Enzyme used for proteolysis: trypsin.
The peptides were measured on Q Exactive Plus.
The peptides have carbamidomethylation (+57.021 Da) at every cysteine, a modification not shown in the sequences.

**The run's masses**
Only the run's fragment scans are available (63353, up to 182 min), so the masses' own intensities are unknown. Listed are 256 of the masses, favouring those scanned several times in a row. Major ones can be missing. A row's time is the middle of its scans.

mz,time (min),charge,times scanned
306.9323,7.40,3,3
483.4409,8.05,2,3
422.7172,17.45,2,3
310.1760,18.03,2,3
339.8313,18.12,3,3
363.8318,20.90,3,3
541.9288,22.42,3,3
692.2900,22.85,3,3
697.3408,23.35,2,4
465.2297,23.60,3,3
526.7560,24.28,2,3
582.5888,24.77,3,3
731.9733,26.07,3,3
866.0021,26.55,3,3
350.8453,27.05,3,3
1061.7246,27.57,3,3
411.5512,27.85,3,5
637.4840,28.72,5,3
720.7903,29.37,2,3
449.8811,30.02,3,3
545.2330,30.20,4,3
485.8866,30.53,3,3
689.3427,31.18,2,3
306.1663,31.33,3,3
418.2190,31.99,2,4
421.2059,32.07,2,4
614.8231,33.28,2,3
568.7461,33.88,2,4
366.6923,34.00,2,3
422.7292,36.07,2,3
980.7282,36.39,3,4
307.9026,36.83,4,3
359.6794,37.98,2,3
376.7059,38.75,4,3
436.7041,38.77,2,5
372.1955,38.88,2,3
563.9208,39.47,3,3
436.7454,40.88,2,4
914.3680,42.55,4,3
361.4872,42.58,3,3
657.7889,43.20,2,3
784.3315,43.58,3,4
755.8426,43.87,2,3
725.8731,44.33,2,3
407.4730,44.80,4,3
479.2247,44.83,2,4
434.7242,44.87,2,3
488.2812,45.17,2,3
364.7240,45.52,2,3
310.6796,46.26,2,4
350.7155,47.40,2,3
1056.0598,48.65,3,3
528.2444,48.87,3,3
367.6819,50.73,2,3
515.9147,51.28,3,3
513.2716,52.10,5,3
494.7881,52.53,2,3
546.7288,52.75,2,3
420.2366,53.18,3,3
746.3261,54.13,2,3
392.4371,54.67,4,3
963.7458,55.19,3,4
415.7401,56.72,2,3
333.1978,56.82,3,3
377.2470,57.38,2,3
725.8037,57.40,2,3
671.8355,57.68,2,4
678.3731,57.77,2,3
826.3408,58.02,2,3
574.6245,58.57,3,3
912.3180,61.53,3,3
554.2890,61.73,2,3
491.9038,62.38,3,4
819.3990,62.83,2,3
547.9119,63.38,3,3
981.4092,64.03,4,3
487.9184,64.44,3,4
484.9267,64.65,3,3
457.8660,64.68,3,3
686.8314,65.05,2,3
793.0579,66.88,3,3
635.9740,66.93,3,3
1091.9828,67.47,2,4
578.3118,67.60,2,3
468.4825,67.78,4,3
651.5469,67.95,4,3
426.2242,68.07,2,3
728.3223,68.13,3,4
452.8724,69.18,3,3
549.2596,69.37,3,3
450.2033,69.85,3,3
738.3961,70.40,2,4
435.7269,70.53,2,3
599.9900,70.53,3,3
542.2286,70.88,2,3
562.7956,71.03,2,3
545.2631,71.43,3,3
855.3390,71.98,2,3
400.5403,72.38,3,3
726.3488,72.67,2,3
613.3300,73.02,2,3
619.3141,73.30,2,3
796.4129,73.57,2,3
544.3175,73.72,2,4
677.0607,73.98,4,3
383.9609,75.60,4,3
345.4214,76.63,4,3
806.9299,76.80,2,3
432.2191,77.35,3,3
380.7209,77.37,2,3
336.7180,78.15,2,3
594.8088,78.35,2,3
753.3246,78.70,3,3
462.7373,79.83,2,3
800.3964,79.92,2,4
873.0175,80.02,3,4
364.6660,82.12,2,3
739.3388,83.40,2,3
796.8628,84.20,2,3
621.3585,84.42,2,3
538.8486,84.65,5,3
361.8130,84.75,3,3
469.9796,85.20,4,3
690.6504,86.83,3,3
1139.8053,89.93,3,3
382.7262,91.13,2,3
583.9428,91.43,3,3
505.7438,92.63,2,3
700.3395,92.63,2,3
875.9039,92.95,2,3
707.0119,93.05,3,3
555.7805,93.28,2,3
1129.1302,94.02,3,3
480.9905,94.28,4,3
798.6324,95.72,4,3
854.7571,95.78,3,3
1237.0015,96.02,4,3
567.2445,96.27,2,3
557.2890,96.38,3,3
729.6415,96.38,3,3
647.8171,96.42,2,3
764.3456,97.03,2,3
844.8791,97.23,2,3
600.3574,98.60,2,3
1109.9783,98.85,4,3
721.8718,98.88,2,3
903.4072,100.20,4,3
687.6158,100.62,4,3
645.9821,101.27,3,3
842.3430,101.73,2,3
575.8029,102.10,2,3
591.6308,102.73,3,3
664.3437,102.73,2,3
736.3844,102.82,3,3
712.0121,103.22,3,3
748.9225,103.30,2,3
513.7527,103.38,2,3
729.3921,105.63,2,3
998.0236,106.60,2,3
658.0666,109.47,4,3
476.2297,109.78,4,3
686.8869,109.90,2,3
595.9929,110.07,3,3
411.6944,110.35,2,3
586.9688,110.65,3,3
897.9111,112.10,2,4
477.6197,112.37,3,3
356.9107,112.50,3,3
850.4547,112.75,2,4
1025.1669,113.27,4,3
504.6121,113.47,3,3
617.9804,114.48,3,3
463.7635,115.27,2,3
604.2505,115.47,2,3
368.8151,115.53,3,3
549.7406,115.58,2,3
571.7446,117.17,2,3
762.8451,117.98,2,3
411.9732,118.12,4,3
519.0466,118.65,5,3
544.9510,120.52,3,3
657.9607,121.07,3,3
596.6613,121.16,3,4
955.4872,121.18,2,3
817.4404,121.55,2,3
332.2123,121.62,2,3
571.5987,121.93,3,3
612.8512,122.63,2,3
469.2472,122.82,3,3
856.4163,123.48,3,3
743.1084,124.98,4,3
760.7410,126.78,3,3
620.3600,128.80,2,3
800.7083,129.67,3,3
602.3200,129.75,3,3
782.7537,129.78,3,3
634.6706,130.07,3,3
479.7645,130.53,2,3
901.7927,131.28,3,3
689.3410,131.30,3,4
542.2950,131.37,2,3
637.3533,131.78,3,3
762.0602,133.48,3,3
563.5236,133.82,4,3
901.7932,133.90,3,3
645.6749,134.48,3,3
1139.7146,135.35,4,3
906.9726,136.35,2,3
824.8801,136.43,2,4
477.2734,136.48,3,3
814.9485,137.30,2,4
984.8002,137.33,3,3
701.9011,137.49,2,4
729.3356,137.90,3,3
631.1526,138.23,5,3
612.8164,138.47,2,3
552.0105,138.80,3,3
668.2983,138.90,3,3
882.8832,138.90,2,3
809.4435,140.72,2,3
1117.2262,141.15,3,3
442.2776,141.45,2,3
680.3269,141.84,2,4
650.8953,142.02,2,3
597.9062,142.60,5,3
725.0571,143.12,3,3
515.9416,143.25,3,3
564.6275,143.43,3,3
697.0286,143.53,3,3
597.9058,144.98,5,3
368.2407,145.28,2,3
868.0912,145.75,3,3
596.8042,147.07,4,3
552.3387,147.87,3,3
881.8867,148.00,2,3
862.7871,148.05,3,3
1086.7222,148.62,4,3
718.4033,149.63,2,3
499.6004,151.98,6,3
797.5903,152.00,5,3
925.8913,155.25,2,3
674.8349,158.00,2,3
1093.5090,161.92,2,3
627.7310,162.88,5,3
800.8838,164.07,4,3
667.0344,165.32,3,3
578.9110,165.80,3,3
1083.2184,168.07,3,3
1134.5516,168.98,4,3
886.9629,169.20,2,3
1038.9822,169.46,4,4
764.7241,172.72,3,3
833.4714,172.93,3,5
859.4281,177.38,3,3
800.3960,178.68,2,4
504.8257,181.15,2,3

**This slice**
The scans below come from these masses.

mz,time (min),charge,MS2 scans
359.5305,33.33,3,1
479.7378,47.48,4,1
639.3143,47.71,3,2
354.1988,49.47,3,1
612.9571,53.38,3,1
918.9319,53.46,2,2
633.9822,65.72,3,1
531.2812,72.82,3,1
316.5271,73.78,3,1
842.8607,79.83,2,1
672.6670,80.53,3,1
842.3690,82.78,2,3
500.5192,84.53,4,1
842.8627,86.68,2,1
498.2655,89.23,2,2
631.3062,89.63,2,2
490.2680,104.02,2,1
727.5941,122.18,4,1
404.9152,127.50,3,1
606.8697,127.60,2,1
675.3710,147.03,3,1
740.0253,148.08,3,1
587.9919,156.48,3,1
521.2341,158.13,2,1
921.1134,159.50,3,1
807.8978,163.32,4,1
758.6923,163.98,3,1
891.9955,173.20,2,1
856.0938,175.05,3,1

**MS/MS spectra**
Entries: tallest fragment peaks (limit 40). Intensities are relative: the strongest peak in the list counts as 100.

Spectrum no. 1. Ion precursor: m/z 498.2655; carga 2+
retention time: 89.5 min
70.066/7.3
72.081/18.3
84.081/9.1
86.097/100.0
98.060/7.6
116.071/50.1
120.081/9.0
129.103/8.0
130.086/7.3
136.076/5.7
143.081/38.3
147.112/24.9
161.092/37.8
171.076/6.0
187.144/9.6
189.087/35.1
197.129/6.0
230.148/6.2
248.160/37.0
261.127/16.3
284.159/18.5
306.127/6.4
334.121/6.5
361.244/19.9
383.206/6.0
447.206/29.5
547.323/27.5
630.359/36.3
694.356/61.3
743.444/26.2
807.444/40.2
What each peak is: 147.11 [y1 +K] | 248.16 [y2 +T] | 361.24 [y3 +L] | 547.32 [y4 +W] | 694.36 [y5 +M(+15.99)] | 807.44 [y6 +I] | 189.09 [b2 +ST] | 129.10 [y1-H2O] | 130.09 [y1-NH3] | 230.15 [y2-H2O] | 630.36 [y5-CH4SO] | 743.44 [y6-CH4SO] | 171.08 [b2-H2O] | 284.16 [b3-H2O] | 161.09 [a2] | 261.13 [int IM(+15.99)] | 306.13 [int M(+15.99)W-CO] | 334.12 [int M(+15.99)W] | 447.21 [int IM(+15.99)W] | 84.08 [imm K-NH3] | 86.10 [imm L/I]
Best match: STIM(+15.99)WLTK [0.99]

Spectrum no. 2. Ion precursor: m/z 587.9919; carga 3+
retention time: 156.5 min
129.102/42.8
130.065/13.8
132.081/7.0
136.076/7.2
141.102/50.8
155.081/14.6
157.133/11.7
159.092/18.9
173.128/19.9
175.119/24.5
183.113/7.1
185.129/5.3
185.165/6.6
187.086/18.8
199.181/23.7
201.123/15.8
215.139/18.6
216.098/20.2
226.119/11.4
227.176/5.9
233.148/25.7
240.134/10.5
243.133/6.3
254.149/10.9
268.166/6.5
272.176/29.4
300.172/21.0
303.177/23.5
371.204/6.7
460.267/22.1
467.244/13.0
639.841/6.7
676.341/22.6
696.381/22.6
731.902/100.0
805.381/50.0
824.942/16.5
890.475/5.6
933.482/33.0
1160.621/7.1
What each peak is: 175.12 [y1 +R] | 303.18 [y2 +Q] | 639.84 [y10^2] | 696.38 [y11^2 +L] | 731.90 [y12^2 +A] | 824.94 [y13^2 +W] | 300.17 [b2 +LW] | 371.20 [b3 +A] | 272.18 [a2] | 157.13 [int AL-CO] | 185.13 [int AL] | 199.18 [int LL-CO] | 215.14 [int LT] | 227.18 [int LL] | 159.09 [imm W]
Best match: LWALLTIQQQLEQR plus a sodium ion in place of a proton (+21.982 Da), site not determined [0.40]

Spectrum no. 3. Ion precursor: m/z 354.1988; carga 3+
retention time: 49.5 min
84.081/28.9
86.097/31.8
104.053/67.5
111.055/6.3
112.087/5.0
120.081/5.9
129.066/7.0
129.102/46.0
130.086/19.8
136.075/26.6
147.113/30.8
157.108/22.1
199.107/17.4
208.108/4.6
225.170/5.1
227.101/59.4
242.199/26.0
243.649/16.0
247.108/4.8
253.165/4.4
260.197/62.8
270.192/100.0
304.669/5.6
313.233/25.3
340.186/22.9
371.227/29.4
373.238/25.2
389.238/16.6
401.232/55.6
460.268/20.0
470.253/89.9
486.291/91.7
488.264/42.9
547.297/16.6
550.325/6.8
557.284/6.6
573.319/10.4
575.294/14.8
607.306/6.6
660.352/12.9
What each peak is: 147.11 [y1 +K] | 260.20 [y2 +L] | 389.24 [y3 +E] | 486.29 [y4 +P] | 243.65 [y4^2] | 573.32 [y5 +S] | 660.35 [y6 +S] | 270.19 [b2 +RL] | 401.23 [b3 +M] | 488.26 [b4 +S] | 575.29 [b5 +S] | 129.10 [y1-H2O] | 130.09 [y1-NH3] | 371.23 [y3-H2O] | 253.17 [b2-NH3] | 470.25 [b4-H2O] | 557.28 [b5-H2O] | 242.20 [a2] | 373.24 [a3] | 460.27 [a4] | 547.30 [a5] | 199.11 [int PE-CO] | 227.10 [int PE] | 340.19 [int PEL] | 84.08 [imm K-NH3] | 86.10 [imm L/I] | 104.05 [imm M] | 112.09 [imm R-NH3]
Best match: RLMSSPELK [0.99]

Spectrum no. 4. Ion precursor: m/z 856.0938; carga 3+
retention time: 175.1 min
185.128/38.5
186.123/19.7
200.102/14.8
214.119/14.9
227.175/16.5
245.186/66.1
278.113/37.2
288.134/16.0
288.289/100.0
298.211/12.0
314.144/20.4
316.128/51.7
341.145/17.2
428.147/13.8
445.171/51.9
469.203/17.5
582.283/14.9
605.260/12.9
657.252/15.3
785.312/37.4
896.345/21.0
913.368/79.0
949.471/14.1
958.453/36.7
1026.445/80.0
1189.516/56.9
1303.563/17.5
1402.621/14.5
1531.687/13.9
What each peak is: 245.19 [y2 +LL] | 316.13 [b2 +WE] | 445.17 [b3 +E] | 657.25 [b5 +PD] | 785.31 [b6 +Q] | 913.37 [b7 +Q] | 1026.45 [b8 +L] | 1189.52 [b9 +Y] | 1303.56 [b10 +N] | 1402.62 [b11 +V] | 1531.69 [b12 +E] | 227.18 [y2-H2O] | 298.21 [y3-H2O] | 896.35 [b7-NH3] | 288.13 [a2] | 185.13 [int AL] | 186.12 [int NV-CO] | 214.12 [int NV] | 278.11 [int YN] | 341.15 [int PDQ] | 469.20 [int PDQQ]
Best match: WEEPDQQLYNVEATSYALLALL [0.99]

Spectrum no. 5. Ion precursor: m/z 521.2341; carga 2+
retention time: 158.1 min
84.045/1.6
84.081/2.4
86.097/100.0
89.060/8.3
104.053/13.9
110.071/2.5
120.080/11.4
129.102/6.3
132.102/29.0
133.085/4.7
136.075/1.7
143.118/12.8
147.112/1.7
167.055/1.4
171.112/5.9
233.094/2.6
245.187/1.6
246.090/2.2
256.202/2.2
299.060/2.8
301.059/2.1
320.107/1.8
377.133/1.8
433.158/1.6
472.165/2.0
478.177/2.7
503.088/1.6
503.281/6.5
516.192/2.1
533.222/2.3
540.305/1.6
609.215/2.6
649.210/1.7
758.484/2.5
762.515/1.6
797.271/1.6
What each peak is: 132.10 [y1 +L] | 245.19 [y2 +L] | 233.09 [b2 +MT] | 478.18 [b4 +MN] | 609.22 [b5 +M] | 797.27 [b7 +MG] | 143.12 [int GL-CO] | 171.11 [int GL] | 246.09 [int MN] | 320.11 [int MMG] | 86.10 [imm L/I] | 104.05 [imm M]
Best match: MTMNMMGLL [0.98]

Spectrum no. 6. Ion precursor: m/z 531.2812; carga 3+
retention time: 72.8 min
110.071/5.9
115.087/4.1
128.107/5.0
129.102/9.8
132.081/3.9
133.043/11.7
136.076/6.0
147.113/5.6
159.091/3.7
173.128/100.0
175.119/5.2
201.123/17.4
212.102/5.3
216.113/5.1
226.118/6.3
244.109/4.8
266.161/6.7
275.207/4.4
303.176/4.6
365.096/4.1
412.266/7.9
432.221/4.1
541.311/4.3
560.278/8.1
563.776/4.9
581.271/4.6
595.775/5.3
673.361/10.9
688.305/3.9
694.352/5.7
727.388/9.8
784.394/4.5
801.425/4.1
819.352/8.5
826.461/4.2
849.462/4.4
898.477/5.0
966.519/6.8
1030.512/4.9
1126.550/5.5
What each peak is: 175.12 [y1 +R] | 303.18 [y2 +Q] | 432.22 [y3 +E] | 560.28 [y4 +Q] | 673.36 [y5 +L] | 801.43 [y6 +Q] | 898.48 [y7 +P] | 212.10 [b2 +NP] | 581.27 [b6] | 694.35 [b7 +L] | 784.39 [y6-NH3]
Best match: NPNPSALPQLQEQR [0.90]

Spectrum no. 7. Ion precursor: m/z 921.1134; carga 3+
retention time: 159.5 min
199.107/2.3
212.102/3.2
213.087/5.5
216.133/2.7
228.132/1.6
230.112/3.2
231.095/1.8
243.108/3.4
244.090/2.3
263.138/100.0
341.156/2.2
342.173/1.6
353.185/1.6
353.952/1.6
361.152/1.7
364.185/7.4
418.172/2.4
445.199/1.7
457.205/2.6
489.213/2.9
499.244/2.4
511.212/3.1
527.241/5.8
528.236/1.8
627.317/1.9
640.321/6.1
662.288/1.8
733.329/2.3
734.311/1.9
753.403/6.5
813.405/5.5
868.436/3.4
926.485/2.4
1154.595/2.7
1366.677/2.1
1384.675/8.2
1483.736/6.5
What each peak is: 263.14 [y2 +PF] | 364.19 [y3 +T] | 627.32 [b6] | 813.41 [b7 +W] | 926.49 [b8 +L] | 1154.60 [b10 +LD] | 1384.68 [b12 +TE] | 1483.74 [b13 +V] | 662.29 [y6-H2O] | 733.33 [y7-H2O] | 734.31 [y7-NH3] | 1366.68 [b12-H2O] | 199.11 [int TP] | 212.10 [int QT-H2O] | 213.09 [int TE-H2O] | 216.13 [int SK] | 228.13 [int QV] | 230.11 [int QT] | 231.10 [int TE] | 243.11 [int NQ] | 244.09 [int EN] | 361.15 [int MQT] | 418.17 [int GMQT] | 527.24 [int PGWW] | 640.32 [int PGWWL] | 753.40 [int PGWWLL]
Best match: ASKPGWWLLDTEVGENQVAGMQTPF [0.90]

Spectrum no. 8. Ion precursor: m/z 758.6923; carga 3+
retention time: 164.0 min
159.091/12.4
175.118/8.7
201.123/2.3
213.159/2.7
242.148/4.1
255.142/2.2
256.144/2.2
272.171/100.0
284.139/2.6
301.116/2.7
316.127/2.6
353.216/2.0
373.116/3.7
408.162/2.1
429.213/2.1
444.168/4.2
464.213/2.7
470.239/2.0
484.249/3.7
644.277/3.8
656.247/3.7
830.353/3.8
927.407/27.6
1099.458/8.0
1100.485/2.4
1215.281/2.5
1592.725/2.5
What each peak is: 175.12 [y1 +R] | 272.17 [y2 +P] | 484.25 [y4 +PD] | 644.28 [y5 +C] | 830.35 [y6 +W] | 927.41 [y7 +P] | 464.21 [y7^2] | 1099.46 [y9 +GD] | 255.14 [y2-NH3] | 201.12 [int SL] | 242.15 [int LQ] | 256.14 [int PW-CO] | 284.14 [int PW] | 316.13 [int WE] | 373.12 [int CPD] | 429.21 [int WEL] | 444.17 [int PWC] | 656.25 [int PWCPD] | 159.09 [imm W]
Best match: ASLSFWELLQGDPWCPDPR [0.90]

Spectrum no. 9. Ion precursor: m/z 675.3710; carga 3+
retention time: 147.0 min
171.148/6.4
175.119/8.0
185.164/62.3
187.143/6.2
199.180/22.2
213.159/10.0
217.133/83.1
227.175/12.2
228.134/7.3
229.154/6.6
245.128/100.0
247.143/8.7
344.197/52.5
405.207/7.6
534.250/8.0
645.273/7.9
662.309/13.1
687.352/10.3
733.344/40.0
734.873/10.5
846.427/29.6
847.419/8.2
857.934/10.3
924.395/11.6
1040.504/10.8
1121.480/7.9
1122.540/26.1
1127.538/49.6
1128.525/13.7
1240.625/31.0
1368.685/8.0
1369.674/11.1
What each peak is: no assignments
Best match: unknown
Some peaks fit a peptide that may have been co-isolated: LVPFVVQLSGHLAQETER, 3+, precursor 675.04. Ions: 175.12 [y1] | 213.16 [b2] | 405.21 [y3] | 534.25 [y4] | 662.31 [y5] | 733.34 [y6] | 846.43 [y7] | 1127.54 [y10] | 1240.63 [y11] | 1368.69 [y12]

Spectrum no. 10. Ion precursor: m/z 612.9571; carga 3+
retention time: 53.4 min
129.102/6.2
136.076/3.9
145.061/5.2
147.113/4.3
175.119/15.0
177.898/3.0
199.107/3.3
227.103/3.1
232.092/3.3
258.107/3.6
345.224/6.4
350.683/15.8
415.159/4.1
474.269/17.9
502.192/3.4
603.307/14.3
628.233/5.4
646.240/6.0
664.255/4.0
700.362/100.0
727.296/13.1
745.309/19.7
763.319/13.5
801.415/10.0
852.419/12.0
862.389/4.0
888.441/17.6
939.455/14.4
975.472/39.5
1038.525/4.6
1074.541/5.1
What each peak is: 175.12 [y1 +R] | 345.22 [y3 +VA] | 474.27 [y4 +E] | 603.31 [y5 +E] | 700.36 [y6 +P] | 350.68 [y6^2] | 801.42 [y7 +T] | 888.44 [y8 +S] | 975.47 [y9 +S] | 1074.54 [y10 +V] | 145.06 [b2 +SG] | 232.09 [b3 +S] | 664.26 [b9] | 763.32 [b10 +V] | 862.39 [b11 +V] | 415.16 [b6-H2O] | 502.19 [b7-H2O] | 646.24 [b9-H2O] | 745.31 [b10-H2O] | 199.11 [int TP] | 227.10 [int PE]
Best match: SGSGSGSGSVVSSTPEEVAR [0.99]

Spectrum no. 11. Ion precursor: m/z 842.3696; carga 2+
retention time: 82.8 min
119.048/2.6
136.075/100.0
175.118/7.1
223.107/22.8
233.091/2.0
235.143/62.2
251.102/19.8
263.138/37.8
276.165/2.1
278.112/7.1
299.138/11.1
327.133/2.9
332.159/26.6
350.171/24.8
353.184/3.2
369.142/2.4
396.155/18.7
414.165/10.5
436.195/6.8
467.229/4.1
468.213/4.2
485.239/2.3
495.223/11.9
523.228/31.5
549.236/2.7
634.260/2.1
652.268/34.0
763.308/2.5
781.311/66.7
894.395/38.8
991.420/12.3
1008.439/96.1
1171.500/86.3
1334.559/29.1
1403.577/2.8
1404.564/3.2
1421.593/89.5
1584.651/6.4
What each peak is: 175.12 [y1 +R] | 276.17 [y2 +T] | 436.20 [y3 +C] | 523.23 [y4 +S] | 652.27 [y5 +E] | 781.31 [y6 +E] | 894.40 [y7 +L] | 1008.44 [y8 +N] | 1171.50 [y9 +Y] | 1334.56 [y10 +Y] | 1421.59 [y11 +S] | 1584.65 [y12 +Y] | 263.14 [b2 +VY] | 350.17 [b3 +S] | 634.26 [y5-H2O] | 763.31 [y6-H2O] | 991.42 [y8-NH3] | 1403.58 [y11-H2O] | 1404.56 [y11-NH3] | 332.16 [b3-H2O] | 495.22 [b4-H2O] | 235.14 [a2] | 223.11 [int YS-CO] | 233.09 [int YS-H2O] | 251.10 [int YS] | 278.11 [int YN] | 299.14 [int YY-CO] | 327.13 [int YY] | 396.16 [int YSY-H2O] | 414.17 [int YSY] | 136.08 [imm Y]
Best match: VYSYYNLEESCTR [0.99]

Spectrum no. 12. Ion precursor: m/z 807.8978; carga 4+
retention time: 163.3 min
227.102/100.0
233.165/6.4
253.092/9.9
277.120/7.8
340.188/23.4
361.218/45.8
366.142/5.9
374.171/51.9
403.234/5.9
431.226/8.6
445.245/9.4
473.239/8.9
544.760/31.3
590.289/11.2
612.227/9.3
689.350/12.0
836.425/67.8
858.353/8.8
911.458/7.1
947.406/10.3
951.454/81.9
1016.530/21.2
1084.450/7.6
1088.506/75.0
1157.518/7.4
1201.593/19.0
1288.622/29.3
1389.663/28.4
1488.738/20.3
What each peak is: 361.22 [y3 +SVR] | 590.29 [y5 +ND] | 689.35 [y6 +V] | 836.43 [y7 +F] | 951.45 [y8 +D] | 1088.51 [y9 +H] | 544.76 [y9^2] | 1201.59 [y10 +I] | 1288.62 [y11 +S] | 1389.66 [y12 +T] | 1488.74 [y13 +V] | 911.46 [y16^2 +GYI] | 1016.53 [y18^2 +PI] | 340.19 [b3 +IPE] | 227.10 [int PE] | 253.09 [int HD] | 277.12 [int EF] | 374.17 [int PEF] | 431.23 [int PIGY] | 473.24 [int PEFV]
Best match: IPEFVTDEEHPIGYIVTSIHDFVNDSVR [0.90]

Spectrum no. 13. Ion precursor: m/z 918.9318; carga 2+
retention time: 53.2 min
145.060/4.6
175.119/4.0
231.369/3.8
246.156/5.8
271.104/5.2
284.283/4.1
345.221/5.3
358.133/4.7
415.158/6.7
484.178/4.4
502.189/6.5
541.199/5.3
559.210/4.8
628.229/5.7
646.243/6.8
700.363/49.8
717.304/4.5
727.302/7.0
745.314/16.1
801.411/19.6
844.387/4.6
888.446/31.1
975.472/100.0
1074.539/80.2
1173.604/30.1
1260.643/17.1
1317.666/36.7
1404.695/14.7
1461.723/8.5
The same neutral mass as scan 10, at another charge and at about the same time. Recurring here: that scan's b2, y1, y3, y6, y7, y8, y9 and y10.
What each peak is: 175.12 [y1 +R] | 246.16 [y2 +A] | 345.22 [y3 +V] | 700.36 [y6 +PEE] | 801.41 [y7 +T] | 888.45 [y8 +S] | 975.47 [y9 +S] | 1074.54 [y10 +V] | 1173.60 [y11 +V] | 1260.64 [y12 +S] | 1317.67 [y13 +G] | 1404.70 [y14 +S] | 1461.72 [y15 +G] | 145.06 [b2 +SG] | 271.10 [b4-H2O] | 358.13 [b5-H2O] | 415.16 [b6-H2O] | 502.19 [b7-H2O] | 559.21 [b8-H2O] | 646.24 [b9-H2O] | 745.31 [b10-H2O] | 844.39 [b11-H2O]
Best match: SGSGSGSGSVVSSTPEEVAR [0.99]

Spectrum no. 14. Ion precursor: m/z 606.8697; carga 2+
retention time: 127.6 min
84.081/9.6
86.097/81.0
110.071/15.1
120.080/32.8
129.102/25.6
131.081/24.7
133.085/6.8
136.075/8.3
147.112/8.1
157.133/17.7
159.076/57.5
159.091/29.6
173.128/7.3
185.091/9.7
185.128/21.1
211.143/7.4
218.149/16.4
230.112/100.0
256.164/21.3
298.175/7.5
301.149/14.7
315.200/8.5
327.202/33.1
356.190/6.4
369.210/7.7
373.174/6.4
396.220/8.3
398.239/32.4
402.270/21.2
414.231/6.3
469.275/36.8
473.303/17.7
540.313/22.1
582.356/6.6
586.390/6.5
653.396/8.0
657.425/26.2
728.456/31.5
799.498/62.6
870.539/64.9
What each peak is: 147.11 [y1 +K] | 218.15 [y2 +A] | 402.27 [y4 +AI] | 473.30 [y5 +A] | 586.39 [y6 +I] | 657.43 [y7 +A] | 728.46 [y8 +A] | 799.50 [y9 +A] | 870.54 [y10 +A] | 159.08 [b2 +SA] | 230.11 [b3 +A] | 414.23 [b5 +LA] | 129.10 [y1-H2O] | 396.22 [b5-H2O] | 131.08 [a2] | 157.13 [int AL-CO] | 185.13 [int AL] | 256.16 [int AAL] | 327.20 [int AALA] | 84.08 [imm K-NH3] | 86.10 [imm L/I]
Best match: SAALAAAAIAAIAK [0.99]

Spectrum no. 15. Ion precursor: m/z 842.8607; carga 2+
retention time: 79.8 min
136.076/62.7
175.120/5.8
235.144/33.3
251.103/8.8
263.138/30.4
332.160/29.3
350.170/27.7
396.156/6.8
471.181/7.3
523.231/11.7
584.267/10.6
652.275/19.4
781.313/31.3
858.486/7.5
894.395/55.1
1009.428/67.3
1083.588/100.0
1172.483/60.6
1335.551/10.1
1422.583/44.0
Against scan 11, this peptide measures about 0.98 Da heavier. The peaks in common include scan 11's b2, b3, y1, y4, y5, y6 and y7. Moved by the same mass: scan 11's y8 to 1009.43, y9 to 1172.48, y10 to 1335.55, y11 to 1422.58.
What each peak is: 175.12 [y1 +R] | 523.23 [y4 +SCT] | 652.28 [y5 +E] | 781.31 [y6 +E] | 894.40 [y7 +L] | 1009.43 [y8 +N(+0.98)] | 1172.48 [y9 +Y] | 1335.55 [y10 +Y] | 1422.58 [y11 +S] | 263.14 [b2 +VY] | 350.17 [b3 +S] | 332.16 [b3-H2O] | 235.14 [a2] | 251.10 [int YS] | 136.08 [imm Y]
Best match: VYSYYN(+0.98)LEESCTR [0.99]

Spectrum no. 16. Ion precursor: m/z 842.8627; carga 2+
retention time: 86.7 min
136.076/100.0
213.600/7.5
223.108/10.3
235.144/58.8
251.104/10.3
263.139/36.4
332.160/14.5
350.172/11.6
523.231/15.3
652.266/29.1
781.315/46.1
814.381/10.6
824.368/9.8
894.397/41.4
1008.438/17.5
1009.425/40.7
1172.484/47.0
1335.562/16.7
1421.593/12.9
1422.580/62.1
Same precursor as scan 15, but 7 min later. The peaks in common include scan 15's y4, y5, y6, y7, y8, y9, y10 and y11.
What each peak is: 523.23 [y4] | 652.27 [y5 +E] | 781.32 [y6 +E] | 894.40 [y7 +L] | 1009.43 [y8 +N(+0.98)] | 1172.48 [y9 +Y] | 1335.56 [y10 +Y] | 1422.58 [y11 +S] | 263.14 [b2 +VY] | 350.17 [b3 +S] | 332.16 [b3-H2O] | 235.14 [a2] | 223.11 [int YS-CO] | 251.10 [int YS] | 136.08 [imm Y]
Best match: VYSYYN(+0.98)LEESCTR [0.98]

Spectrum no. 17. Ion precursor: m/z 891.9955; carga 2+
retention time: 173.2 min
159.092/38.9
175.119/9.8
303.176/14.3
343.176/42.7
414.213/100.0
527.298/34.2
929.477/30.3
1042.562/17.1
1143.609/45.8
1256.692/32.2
What each peak is: 175.12 [y1 +R] | 303.18 [y2 +Q] | 929.48 [y7] | 1042.56 [y8 +I] | 1143.61 [y9 +T] | 1256.69 [y10 +L] | 343.18 [b2 +(+43.01)-LW] | 414.21 [b3 +A] | 527.30 [b4 +L] | 159.09 [imm W]
Best match: (+43.01)-LWALLTIQQQLEQR [0.85]

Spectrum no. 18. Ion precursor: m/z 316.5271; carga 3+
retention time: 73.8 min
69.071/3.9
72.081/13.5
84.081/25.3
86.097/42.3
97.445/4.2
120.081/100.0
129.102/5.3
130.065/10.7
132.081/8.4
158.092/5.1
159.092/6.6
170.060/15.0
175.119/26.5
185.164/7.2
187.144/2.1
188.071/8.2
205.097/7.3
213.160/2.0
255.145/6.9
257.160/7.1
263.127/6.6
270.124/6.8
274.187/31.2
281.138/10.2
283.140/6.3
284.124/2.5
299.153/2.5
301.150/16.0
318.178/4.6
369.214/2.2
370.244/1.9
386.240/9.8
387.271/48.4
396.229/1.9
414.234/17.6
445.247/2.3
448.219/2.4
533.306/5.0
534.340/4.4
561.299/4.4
What each peak is: 175.12 [y1 +R] | 274.19 [y2 +V] | 387.27 [y3 +L] | 534.34 [y4 +F] | 301.15 [b3 +KGD] | 414.23 [b4 +I] | 561.30 [b5 +F] | 158.09 [y1-NH3] | 257.16 [y2-NH3] | 370.24 [y3-NH3] | 283.14 [b3-H2O] | 284.12 [b3-NH3] | 386.24 [a4] | 533.31 [a5] | 185.16 [int LV-CO] | 213.16 [int LV] | 72.08 [imm V] | 84.08 [imm K-NH3] | 86.10 [imm L/I] | 120.08 [imm F]
Best match: KGDIFLVR [0.85]; alternatively KGDLFLVR [0.10]
The I/L forms fit the peaks equally well.

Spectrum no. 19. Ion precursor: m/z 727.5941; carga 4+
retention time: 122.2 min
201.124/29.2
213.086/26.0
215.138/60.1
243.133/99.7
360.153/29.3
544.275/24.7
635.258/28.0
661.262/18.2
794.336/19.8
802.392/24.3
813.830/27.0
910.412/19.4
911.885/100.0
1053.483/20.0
What each peak is: 635.26 [y5] | 813.83 [y14^2] | 911.89 [y16^2 +PV] | 1053.48 [y19^2 +LAV] | 243.13 [b2 +LE] | 802.39 [b7] | 215.14 [a2] | 201.12 [int IS] | 213.09 [int PD] | 360.15 [int PDF] | 544.28 [int PDFLA]
Best match: LEISPDFLAVPVGGHENSHCICGNER [0.60]

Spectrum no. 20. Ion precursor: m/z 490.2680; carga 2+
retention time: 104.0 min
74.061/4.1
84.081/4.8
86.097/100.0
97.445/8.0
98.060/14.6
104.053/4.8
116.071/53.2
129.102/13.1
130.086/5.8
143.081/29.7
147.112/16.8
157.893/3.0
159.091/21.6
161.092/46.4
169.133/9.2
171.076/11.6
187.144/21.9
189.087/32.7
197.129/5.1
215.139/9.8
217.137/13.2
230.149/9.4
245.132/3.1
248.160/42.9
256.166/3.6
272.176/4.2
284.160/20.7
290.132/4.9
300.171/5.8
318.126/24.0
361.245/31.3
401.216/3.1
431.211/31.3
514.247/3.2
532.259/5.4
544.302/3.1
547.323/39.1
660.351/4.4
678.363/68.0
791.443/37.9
Against scan 1, this peptide measures about 16.00 Da lighter. The peaks in common include scan 1's b2, y1, y2, y3 and y4. Moved by the same mass: scan 1's y5 to 678.36, y6 to 791.44.
What each peak is: 147.11 [y1 +K] | 248.16 [y2 +T] | 361.25 [y3 +L] | 547.32 [y4 +W] | 678.36 [y5 +M] | 791.44 [y6 +I] | 189.09 [b2 +ST] | 129.10 [y1-H2O] | 130.09 [y1-NH3] | 230.15 [y2-H2O] | 660.35 [y5-H2O] | 171.08 [b2-H2O] | 284.16 [b3-H2O] | 161.09 [a2] | 187.14 [int TI-CO] | 197.13 [int TI-H2O] | 215.14 [int TI] | 217.14 [int IM-CO] | 245.13 [int IM] | 272.18 [int WL-CO] | 290.13 [int MW-CO] | 300.17 [int WL] | 318.13 [int MW] | 401.22 [int WLT] | 431.21 [int IMW] | 532.26 [int TIMW] | 74.06 [imm T] | 84.08 [imm K-NH3] | 86.10 [imm L/I] | 104.05 [imm M] | 159.09 [imm W]
Best match: STIMWLTK [0.99]

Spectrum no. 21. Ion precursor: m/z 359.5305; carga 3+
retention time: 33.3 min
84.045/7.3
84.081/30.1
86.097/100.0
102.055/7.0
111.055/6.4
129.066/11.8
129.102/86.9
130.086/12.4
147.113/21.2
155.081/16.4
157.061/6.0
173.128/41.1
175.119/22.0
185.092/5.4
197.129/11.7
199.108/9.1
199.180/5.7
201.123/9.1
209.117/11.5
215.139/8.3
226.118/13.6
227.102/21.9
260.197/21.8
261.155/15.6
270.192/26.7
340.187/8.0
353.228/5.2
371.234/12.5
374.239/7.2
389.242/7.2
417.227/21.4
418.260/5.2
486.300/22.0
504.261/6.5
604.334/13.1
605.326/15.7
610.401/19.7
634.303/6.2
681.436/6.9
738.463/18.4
Relative to scan 3, the neutral mass is about 16.00 Da heavier. Shared peaks include scan 3's b2, y1, y2, y3 and y4. Moved by the same mass: that scan's b3 to 417.23, b4 to 504.26.
What each peak is: 147.11 [y1 +K] | 260.20 [y2 +L] | 389.24 [y3 +E] | 486.30 [y4 +P] | 270.19 [b2 +RL] | 417.23 [b3 +M(+15.99)] | 209.12 [b3^2] | 504.26 [b4 +S] | 129.10 [y1-H2O] | 130.09 [y1-NH3] | 371.23 [y3-H2O] | 353.23 [b3-CH4SO] | 340.19 [int PEL] | 84.05 [imm E-H2O] | 84.08 [imm K-NH3] | 86.10 [imm L/I] | 102.06 [imm E]
Best match: RLM(+15.99)SSPELK [0.99]

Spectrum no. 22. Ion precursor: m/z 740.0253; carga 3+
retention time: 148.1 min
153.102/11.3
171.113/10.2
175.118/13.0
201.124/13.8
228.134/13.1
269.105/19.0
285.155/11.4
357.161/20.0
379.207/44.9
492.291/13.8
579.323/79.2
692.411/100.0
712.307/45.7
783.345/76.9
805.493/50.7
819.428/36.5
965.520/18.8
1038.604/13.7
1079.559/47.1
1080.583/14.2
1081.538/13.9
What each peak is: 175.12 [y1 +R] | 379.21 [y3 +FG] | 492.29 [y4 +I] | 579.32 [y5 +S] | 692.41 [y6 +I] | 805.49 [y7 +I] | 965.52 [y8 +C] | 1079.56 [y9 +N] | 269.11 [b2 +MH] | 712.31 [b6] | 783.35 [b7 +A] | 201.12 [int SL] | 357.16 [int PMQ]
Best match: MHNSLEAPMQNCIISIFGR [0.99]

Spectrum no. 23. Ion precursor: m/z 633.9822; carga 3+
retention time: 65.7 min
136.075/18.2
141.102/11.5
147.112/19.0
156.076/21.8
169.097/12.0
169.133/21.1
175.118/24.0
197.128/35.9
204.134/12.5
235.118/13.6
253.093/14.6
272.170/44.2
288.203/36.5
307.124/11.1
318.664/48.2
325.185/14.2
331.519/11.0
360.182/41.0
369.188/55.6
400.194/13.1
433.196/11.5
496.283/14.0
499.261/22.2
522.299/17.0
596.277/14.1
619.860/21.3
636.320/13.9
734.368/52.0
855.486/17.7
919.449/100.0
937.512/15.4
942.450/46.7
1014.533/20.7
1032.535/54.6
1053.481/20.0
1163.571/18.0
What each peak is: 175.12 [y1 +R] | 288.20 [y2 +I] | 734.37 [y6] | 919.45 [y8 +GQ] | 1032.54 [y9 +L] | 1163.57 [y10 +M] | 400.19 [b3 +RNE] | 499.26 [b4 +V] | 636.32 [b5 +H] | 318.66 [b5^2] | 369.19 [b6^2 +T] | 360.18 [b6-H2O^2]
Best match: RNEVHTMLGQSTEEIR [0.99]

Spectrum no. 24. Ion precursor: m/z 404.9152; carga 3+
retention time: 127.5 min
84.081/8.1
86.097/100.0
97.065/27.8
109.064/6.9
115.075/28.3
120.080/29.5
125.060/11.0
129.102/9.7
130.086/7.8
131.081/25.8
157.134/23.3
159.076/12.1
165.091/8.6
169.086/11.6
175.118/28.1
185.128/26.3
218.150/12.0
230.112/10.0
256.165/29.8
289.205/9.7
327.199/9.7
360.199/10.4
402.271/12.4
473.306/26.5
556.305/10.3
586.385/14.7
The same neutral mass as scan 14, in a different charge state and at about the same time. The peaks in common include scan 14's b2, b3, y2, y4, y5 and y6.
What each peak is: 218.15 [y2 +AK] | 402.27 [y4 +AI] | 473.31 [y5 +A] | 586.39 [y6 +I] | 159.08 [b2 +SA] | 230.11 [b3 +A] | 556.31 [b7] | 129.10 [y1-H2O] | 130.09 [y1-NH3] | 131.08 [a2] | 157.13 [int AL-CO] | 185.13 [int AL] | 256.17 [int AAL] | 327.20 [int AALA] | 84.08 [imm K-NH3] | 86.10 [imm L/I]
Best match: SAALAAAAIAAIAK [0.99]

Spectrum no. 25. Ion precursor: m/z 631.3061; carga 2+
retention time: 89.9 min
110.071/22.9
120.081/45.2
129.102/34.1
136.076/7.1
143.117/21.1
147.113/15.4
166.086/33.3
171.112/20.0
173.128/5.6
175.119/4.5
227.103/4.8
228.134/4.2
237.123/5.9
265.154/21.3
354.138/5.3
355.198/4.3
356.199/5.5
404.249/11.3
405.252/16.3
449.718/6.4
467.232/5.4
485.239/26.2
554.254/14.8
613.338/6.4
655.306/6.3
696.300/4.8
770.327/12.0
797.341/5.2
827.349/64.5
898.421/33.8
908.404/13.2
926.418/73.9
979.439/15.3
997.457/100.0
What each peak is: 166.09 [y1 +F] | 265.15 [y2 +V] | 554.25 [b5] | 655.31 [b6 +T] | 770.33 [b7 +D] | 827.35 [b8 +G] | 926.42 [b9 +V] | 997.46 [b10 +A] | 908.40 [b9-H2O] | 979.44 [b10-H2O] | 173.13 [a2] | 898.42 [a9] | 143.12 [int VA-CO] | 171.11 [int VA] | 228.13 [int GVA] | 354.14 [int THD] | 110.07 [imm H] | 120.08 [imm F]
Best match: SITHDTDGVAVF [0.99]

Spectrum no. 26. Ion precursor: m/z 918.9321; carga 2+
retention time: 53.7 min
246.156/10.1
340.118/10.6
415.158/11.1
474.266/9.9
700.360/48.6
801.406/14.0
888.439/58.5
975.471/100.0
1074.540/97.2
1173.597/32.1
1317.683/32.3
Same neutral mass as scan 10, in a different charge state and at about the same time. Recurring here: scan 10's y4, y6, y7, y8, y9 and y10.
What each peak is: 246.16 [y2 +AR] | 474.27 [y4 +EV] | 700.36 [y6 +PE] | 801.41 [y7 +T] | 888.44 [y8 +S] | 975.47 [y9 +S] | 1074.54 [y10 +V] | 1173.60 [y11 +V] | 415.16 [b6-H2O]
Best match: SGSGSGSGSVVSSTPEEVAR [0.90]

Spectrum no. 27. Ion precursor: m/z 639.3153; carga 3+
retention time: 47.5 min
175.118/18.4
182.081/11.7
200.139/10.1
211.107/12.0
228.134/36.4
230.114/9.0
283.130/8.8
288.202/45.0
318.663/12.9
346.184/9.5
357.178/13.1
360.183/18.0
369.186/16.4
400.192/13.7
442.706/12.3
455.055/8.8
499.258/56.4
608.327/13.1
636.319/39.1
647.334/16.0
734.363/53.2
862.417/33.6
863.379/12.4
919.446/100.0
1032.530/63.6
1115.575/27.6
Relative to scan 23, this peptide measures about 16.00 Da heavier. Recurring here: scan 23's b5, b5^2, b6^2, y1, y2, y6, y8 and y9.
What each peak is: 175.12 [y1 +R] | 288.20 [y2 +I] | 647.33 [y5 +TEE] | 734.36 [y6 +S] | 862.42 [y7 +Q] | 919.45 [y8 +G] | 1032.53 [y9 +L] | 400.19 [b3 +RNE] | 499.26 [b4 +V] | 636.32 [b5 +H] | 318.66 [b5^2] | 369.19 [b6^2 +T] | 442.71 [b7^2 +M(+15.99)] | 360.18 [b6-H2O^2] | 608.33 [a5]
Best match: RNEVHTM(+15.99)LGQSTEEIR [0.99]

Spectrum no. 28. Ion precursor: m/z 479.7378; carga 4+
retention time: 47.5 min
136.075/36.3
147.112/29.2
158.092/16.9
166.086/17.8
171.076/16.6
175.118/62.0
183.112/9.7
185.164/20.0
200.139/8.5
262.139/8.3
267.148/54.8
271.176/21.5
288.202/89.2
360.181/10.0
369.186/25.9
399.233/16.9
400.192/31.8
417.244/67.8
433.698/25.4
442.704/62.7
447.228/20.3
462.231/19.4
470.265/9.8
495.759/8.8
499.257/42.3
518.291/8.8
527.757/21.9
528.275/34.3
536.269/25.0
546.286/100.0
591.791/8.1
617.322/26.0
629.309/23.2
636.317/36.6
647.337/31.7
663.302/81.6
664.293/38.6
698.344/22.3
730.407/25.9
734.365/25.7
The same neutral mass as scan 27, at another charge and at about the same time. Shared peaks include that scan's b4, b5, b6^2, b7^2, y1, y2, y5 and y6.
What each peak is: 175.12 [y1 +R] | 288.20 [y2 +I] | 417.24 [y3 +E] | 546.29 [y4 +E] | 647.34 [y5 +T] | 734.37 [y6 +S] | 400.19 [b3 +RNE] | 499.26 [b4 +V] | 636.32 [b5 +H] | 369.19 [b6^2 +T] | 442.70 [b7^2 +M(+15.99)] | 527.76 [b9^2 +LG] | 591.79 [b10^2 +Q] | 158.09 [y1-NH3] | 271.18 [y2-NH3] | 399.23 [y3-H2O] | 528.28 [y4-H2O] | 360.18 [b6-H2O^2] | 433.70 [b7-H2O^2]
Best match: RNEVHTM(+15.99)LGQSTEEIR [0.99]

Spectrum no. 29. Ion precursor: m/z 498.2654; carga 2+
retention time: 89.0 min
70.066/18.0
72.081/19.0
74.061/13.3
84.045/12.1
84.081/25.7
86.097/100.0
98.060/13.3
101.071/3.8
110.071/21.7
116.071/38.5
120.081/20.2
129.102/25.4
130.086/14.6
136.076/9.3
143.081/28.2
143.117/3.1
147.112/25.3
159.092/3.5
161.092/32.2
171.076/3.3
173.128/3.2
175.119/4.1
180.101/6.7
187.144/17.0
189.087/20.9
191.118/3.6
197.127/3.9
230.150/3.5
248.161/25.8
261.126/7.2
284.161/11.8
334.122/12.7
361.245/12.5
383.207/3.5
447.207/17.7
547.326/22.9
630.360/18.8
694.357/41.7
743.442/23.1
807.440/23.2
Same precursor as scan 1. The peaks in common include that scan's b2, y1, y2, y3, y4, y5 and y6.
What each peak is: 147.11 [y1 +K] | 248.16 [y2 +T] | 361.25 [y3 +L] | 547.33 [y4 +W] | 694.36 [y5 +M(+15.99)] | 807.44 [y6 +I] | 189.09 [b2 +ST] | 129.10 [y1-H2O] | 130.09 [y1-NH3] | 230.15 [y2-H2O] | 630.36 [y5-CH4SO] | 743.44 [y6-CH4SO] | 171.08 [b2-H2O] | 284.16 [b3-H2O] | 161.09 [a2] | 261.13 [int IM(+15.99)] | 334.12 [int M(+15.99)W] | 447.21 [int IM(+15.99)W] | 74.06 [imm T] | 84.08 [imm K-NH3] | 86.10 [imm L/I] | 159.09 [imm W]
Best match: STIM(+15.99)WLTK [0.99]

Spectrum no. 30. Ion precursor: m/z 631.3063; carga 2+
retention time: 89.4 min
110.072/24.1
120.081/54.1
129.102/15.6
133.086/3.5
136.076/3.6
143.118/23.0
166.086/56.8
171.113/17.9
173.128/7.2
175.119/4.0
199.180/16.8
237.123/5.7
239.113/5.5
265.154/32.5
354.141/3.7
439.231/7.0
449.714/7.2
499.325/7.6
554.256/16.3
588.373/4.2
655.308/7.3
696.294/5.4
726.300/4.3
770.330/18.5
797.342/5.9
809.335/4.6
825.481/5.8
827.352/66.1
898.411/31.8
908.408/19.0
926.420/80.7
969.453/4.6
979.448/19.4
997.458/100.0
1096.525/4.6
Same precursor as scan 25. The peaks in common include that scan's b5, b6, b7, b8, b9, b10, y1 and y2.
What each peak is: 166.09 [y1 +F] | 265.15 [y2 +V] | 439.23 [b4] | 554.26 [b5 +D] | 655.31 [b6 +T] | 770.33 [b7 +D] | 827.35 [b8 +G] | 926.42 [b9 +V] | 997.46 [b10 +A] | 1096.53 [b11 +V] | 809.34 [b8-H2O] | 908.41 [b9-H2O] | 979.45 [b10-H2O] | 173.13 [a2] | 143.12 [int VA-CO] | 171.11 [int VA] | 239.11 [int TH] | 354.14 [int THD] | 110.07 [imm H] | 120.08 [imm F]
Best match: SITHDTDGVAVF [0.99]

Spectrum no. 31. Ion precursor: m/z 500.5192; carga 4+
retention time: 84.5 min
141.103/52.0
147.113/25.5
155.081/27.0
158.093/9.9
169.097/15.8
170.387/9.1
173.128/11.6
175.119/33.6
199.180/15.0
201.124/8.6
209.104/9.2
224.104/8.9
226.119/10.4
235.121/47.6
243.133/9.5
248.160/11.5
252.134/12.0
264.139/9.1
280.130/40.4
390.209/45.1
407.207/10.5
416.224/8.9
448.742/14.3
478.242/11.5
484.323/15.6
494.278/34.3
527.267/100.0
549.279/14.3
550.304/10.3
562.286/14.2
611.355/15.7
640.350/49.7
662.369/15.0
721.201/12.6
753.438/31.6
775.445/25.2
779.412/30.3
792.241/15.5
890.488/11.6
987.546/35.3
What each peak is: 175.12 [y1 +R] | 390.21 [y4 +ASG] | 527.27 [y5 +H] | 264.14 [y5^2] | 640.35 [y6 +L] | 753.44 [y7 +L] | 890.49 [y8 +H] | 987.55 [y9 +P] | 494.28 [y9^2] | 550.30 [y16^3] | 280.13 [b3 +(-17.03)-QAP] | 158.09 [y1-NH3] | 155.08 [a2] | 252.13 [a3] | 141.10 [int AP-CO] | 169.10 [int AP] | 209.10 [int AH] | 407.21 [int PTAH] | 478.24 [int PTAHA] | 549.28 [int PTAHAA]
Best match: (-17.03)-QAPAPTAHAALPHLLHASGR [0.90]

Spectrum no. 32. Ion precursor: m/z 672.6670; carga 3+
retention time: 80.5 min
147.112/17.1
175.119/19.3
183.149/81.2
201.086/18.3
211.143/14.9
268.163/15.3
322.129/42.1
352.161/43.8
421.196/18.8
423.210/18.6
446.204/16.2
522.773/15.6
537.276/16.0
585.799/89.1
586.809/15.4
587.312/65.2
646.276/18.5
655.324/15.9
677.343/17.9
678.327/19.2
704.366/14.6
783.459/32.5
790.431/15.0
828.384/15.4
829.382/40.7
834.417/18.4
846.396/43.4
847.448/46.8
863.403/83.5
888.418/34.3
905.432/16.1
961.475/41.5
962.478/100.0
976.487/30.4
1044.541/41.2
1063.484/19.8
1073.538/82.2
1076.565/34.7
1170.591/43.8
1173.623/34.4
What each peak is: 175.12 [y1 +R] | 678.33 [y5] | 863.40 [y7 +GQ] | 976.49 [y8 +L] | 1073.54 [y9 +P] | 537.28 [y9^2] | 1170.59 [y10 +P] | 585.80 [y10^2] | 646.28 [b7] | 846.40 [b9 +LS] | 677.34 [y12-NH3^2] | 828.38 [b9-H2O] | 268.16 [int PLG]
Best match: SGGSKDNLSPPLGQCLTER [0.90]

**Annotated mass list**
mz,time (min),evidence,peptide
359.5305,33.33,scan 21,RLM(+15.99)SSPELK
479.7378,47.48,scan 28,RNEVHTM(+15.99)LGQSTEEIR
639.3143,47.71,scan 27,RNEVHTM(+15.99)LGQSTEEIR
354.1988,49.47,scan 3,RLMSSPELK
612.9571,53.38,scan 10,SGSGSGSGSVVSSTPEEVAR
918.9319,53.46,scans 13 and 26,SGSGSGSGSVVSSTPEEVAR
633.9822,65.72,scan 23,RNEVHTMLGQSTEEIR
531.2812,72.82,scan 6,NPNPSALPQLQEQR
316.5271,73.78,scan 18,KGDIFLVR
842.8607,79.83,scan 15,VYSYYN(+0.98)LEESCTR
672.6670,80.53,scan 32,SGGSKDNLSPPLGQCLTER
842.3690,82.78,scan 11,VYSYYNLEESCTR
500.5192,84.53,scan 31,(-17.03)-QAPAPTAHAALPHLLHASGR
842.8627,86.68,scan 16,VYSYYN(+0.98)LEESCTR
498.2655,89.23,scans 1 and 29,STIM(+15.99)WLTK
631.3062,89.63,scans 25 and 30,SITHDTDGVAVF
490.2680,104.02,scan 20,STIMWLTK
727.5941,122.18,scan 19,LEISPDFLAVPVGGHENSHCICGNER (uncertain)
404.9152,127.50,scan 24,SAALAAAAIAAIAK
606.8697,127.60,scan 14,SAALAAAAIAAIAK
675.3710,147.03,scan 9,unknown
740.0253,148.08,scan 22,MHNSLEAPMQNCIISIFGR
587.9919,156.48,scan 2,LWALLTIQQQLEQR with a sodium ion in place of a proton (+21.982 Da) (unlocalised) (only a guess)
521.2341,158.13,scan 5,MTMNMMGLL
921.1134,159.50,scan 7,ASKPGWWLLDTEVGENQVAGMQTPF
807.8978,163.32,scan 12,IPEFVTDEEHPIGYIVTSIHDFVNDSVR
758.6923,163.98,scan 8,ASLSFWELLQGDPWCPDPR
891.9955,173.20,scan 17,(+43.01)-LWALLTIQQQLEQR
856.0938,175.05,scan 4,WEEPDQQLYNVEATSYALLALL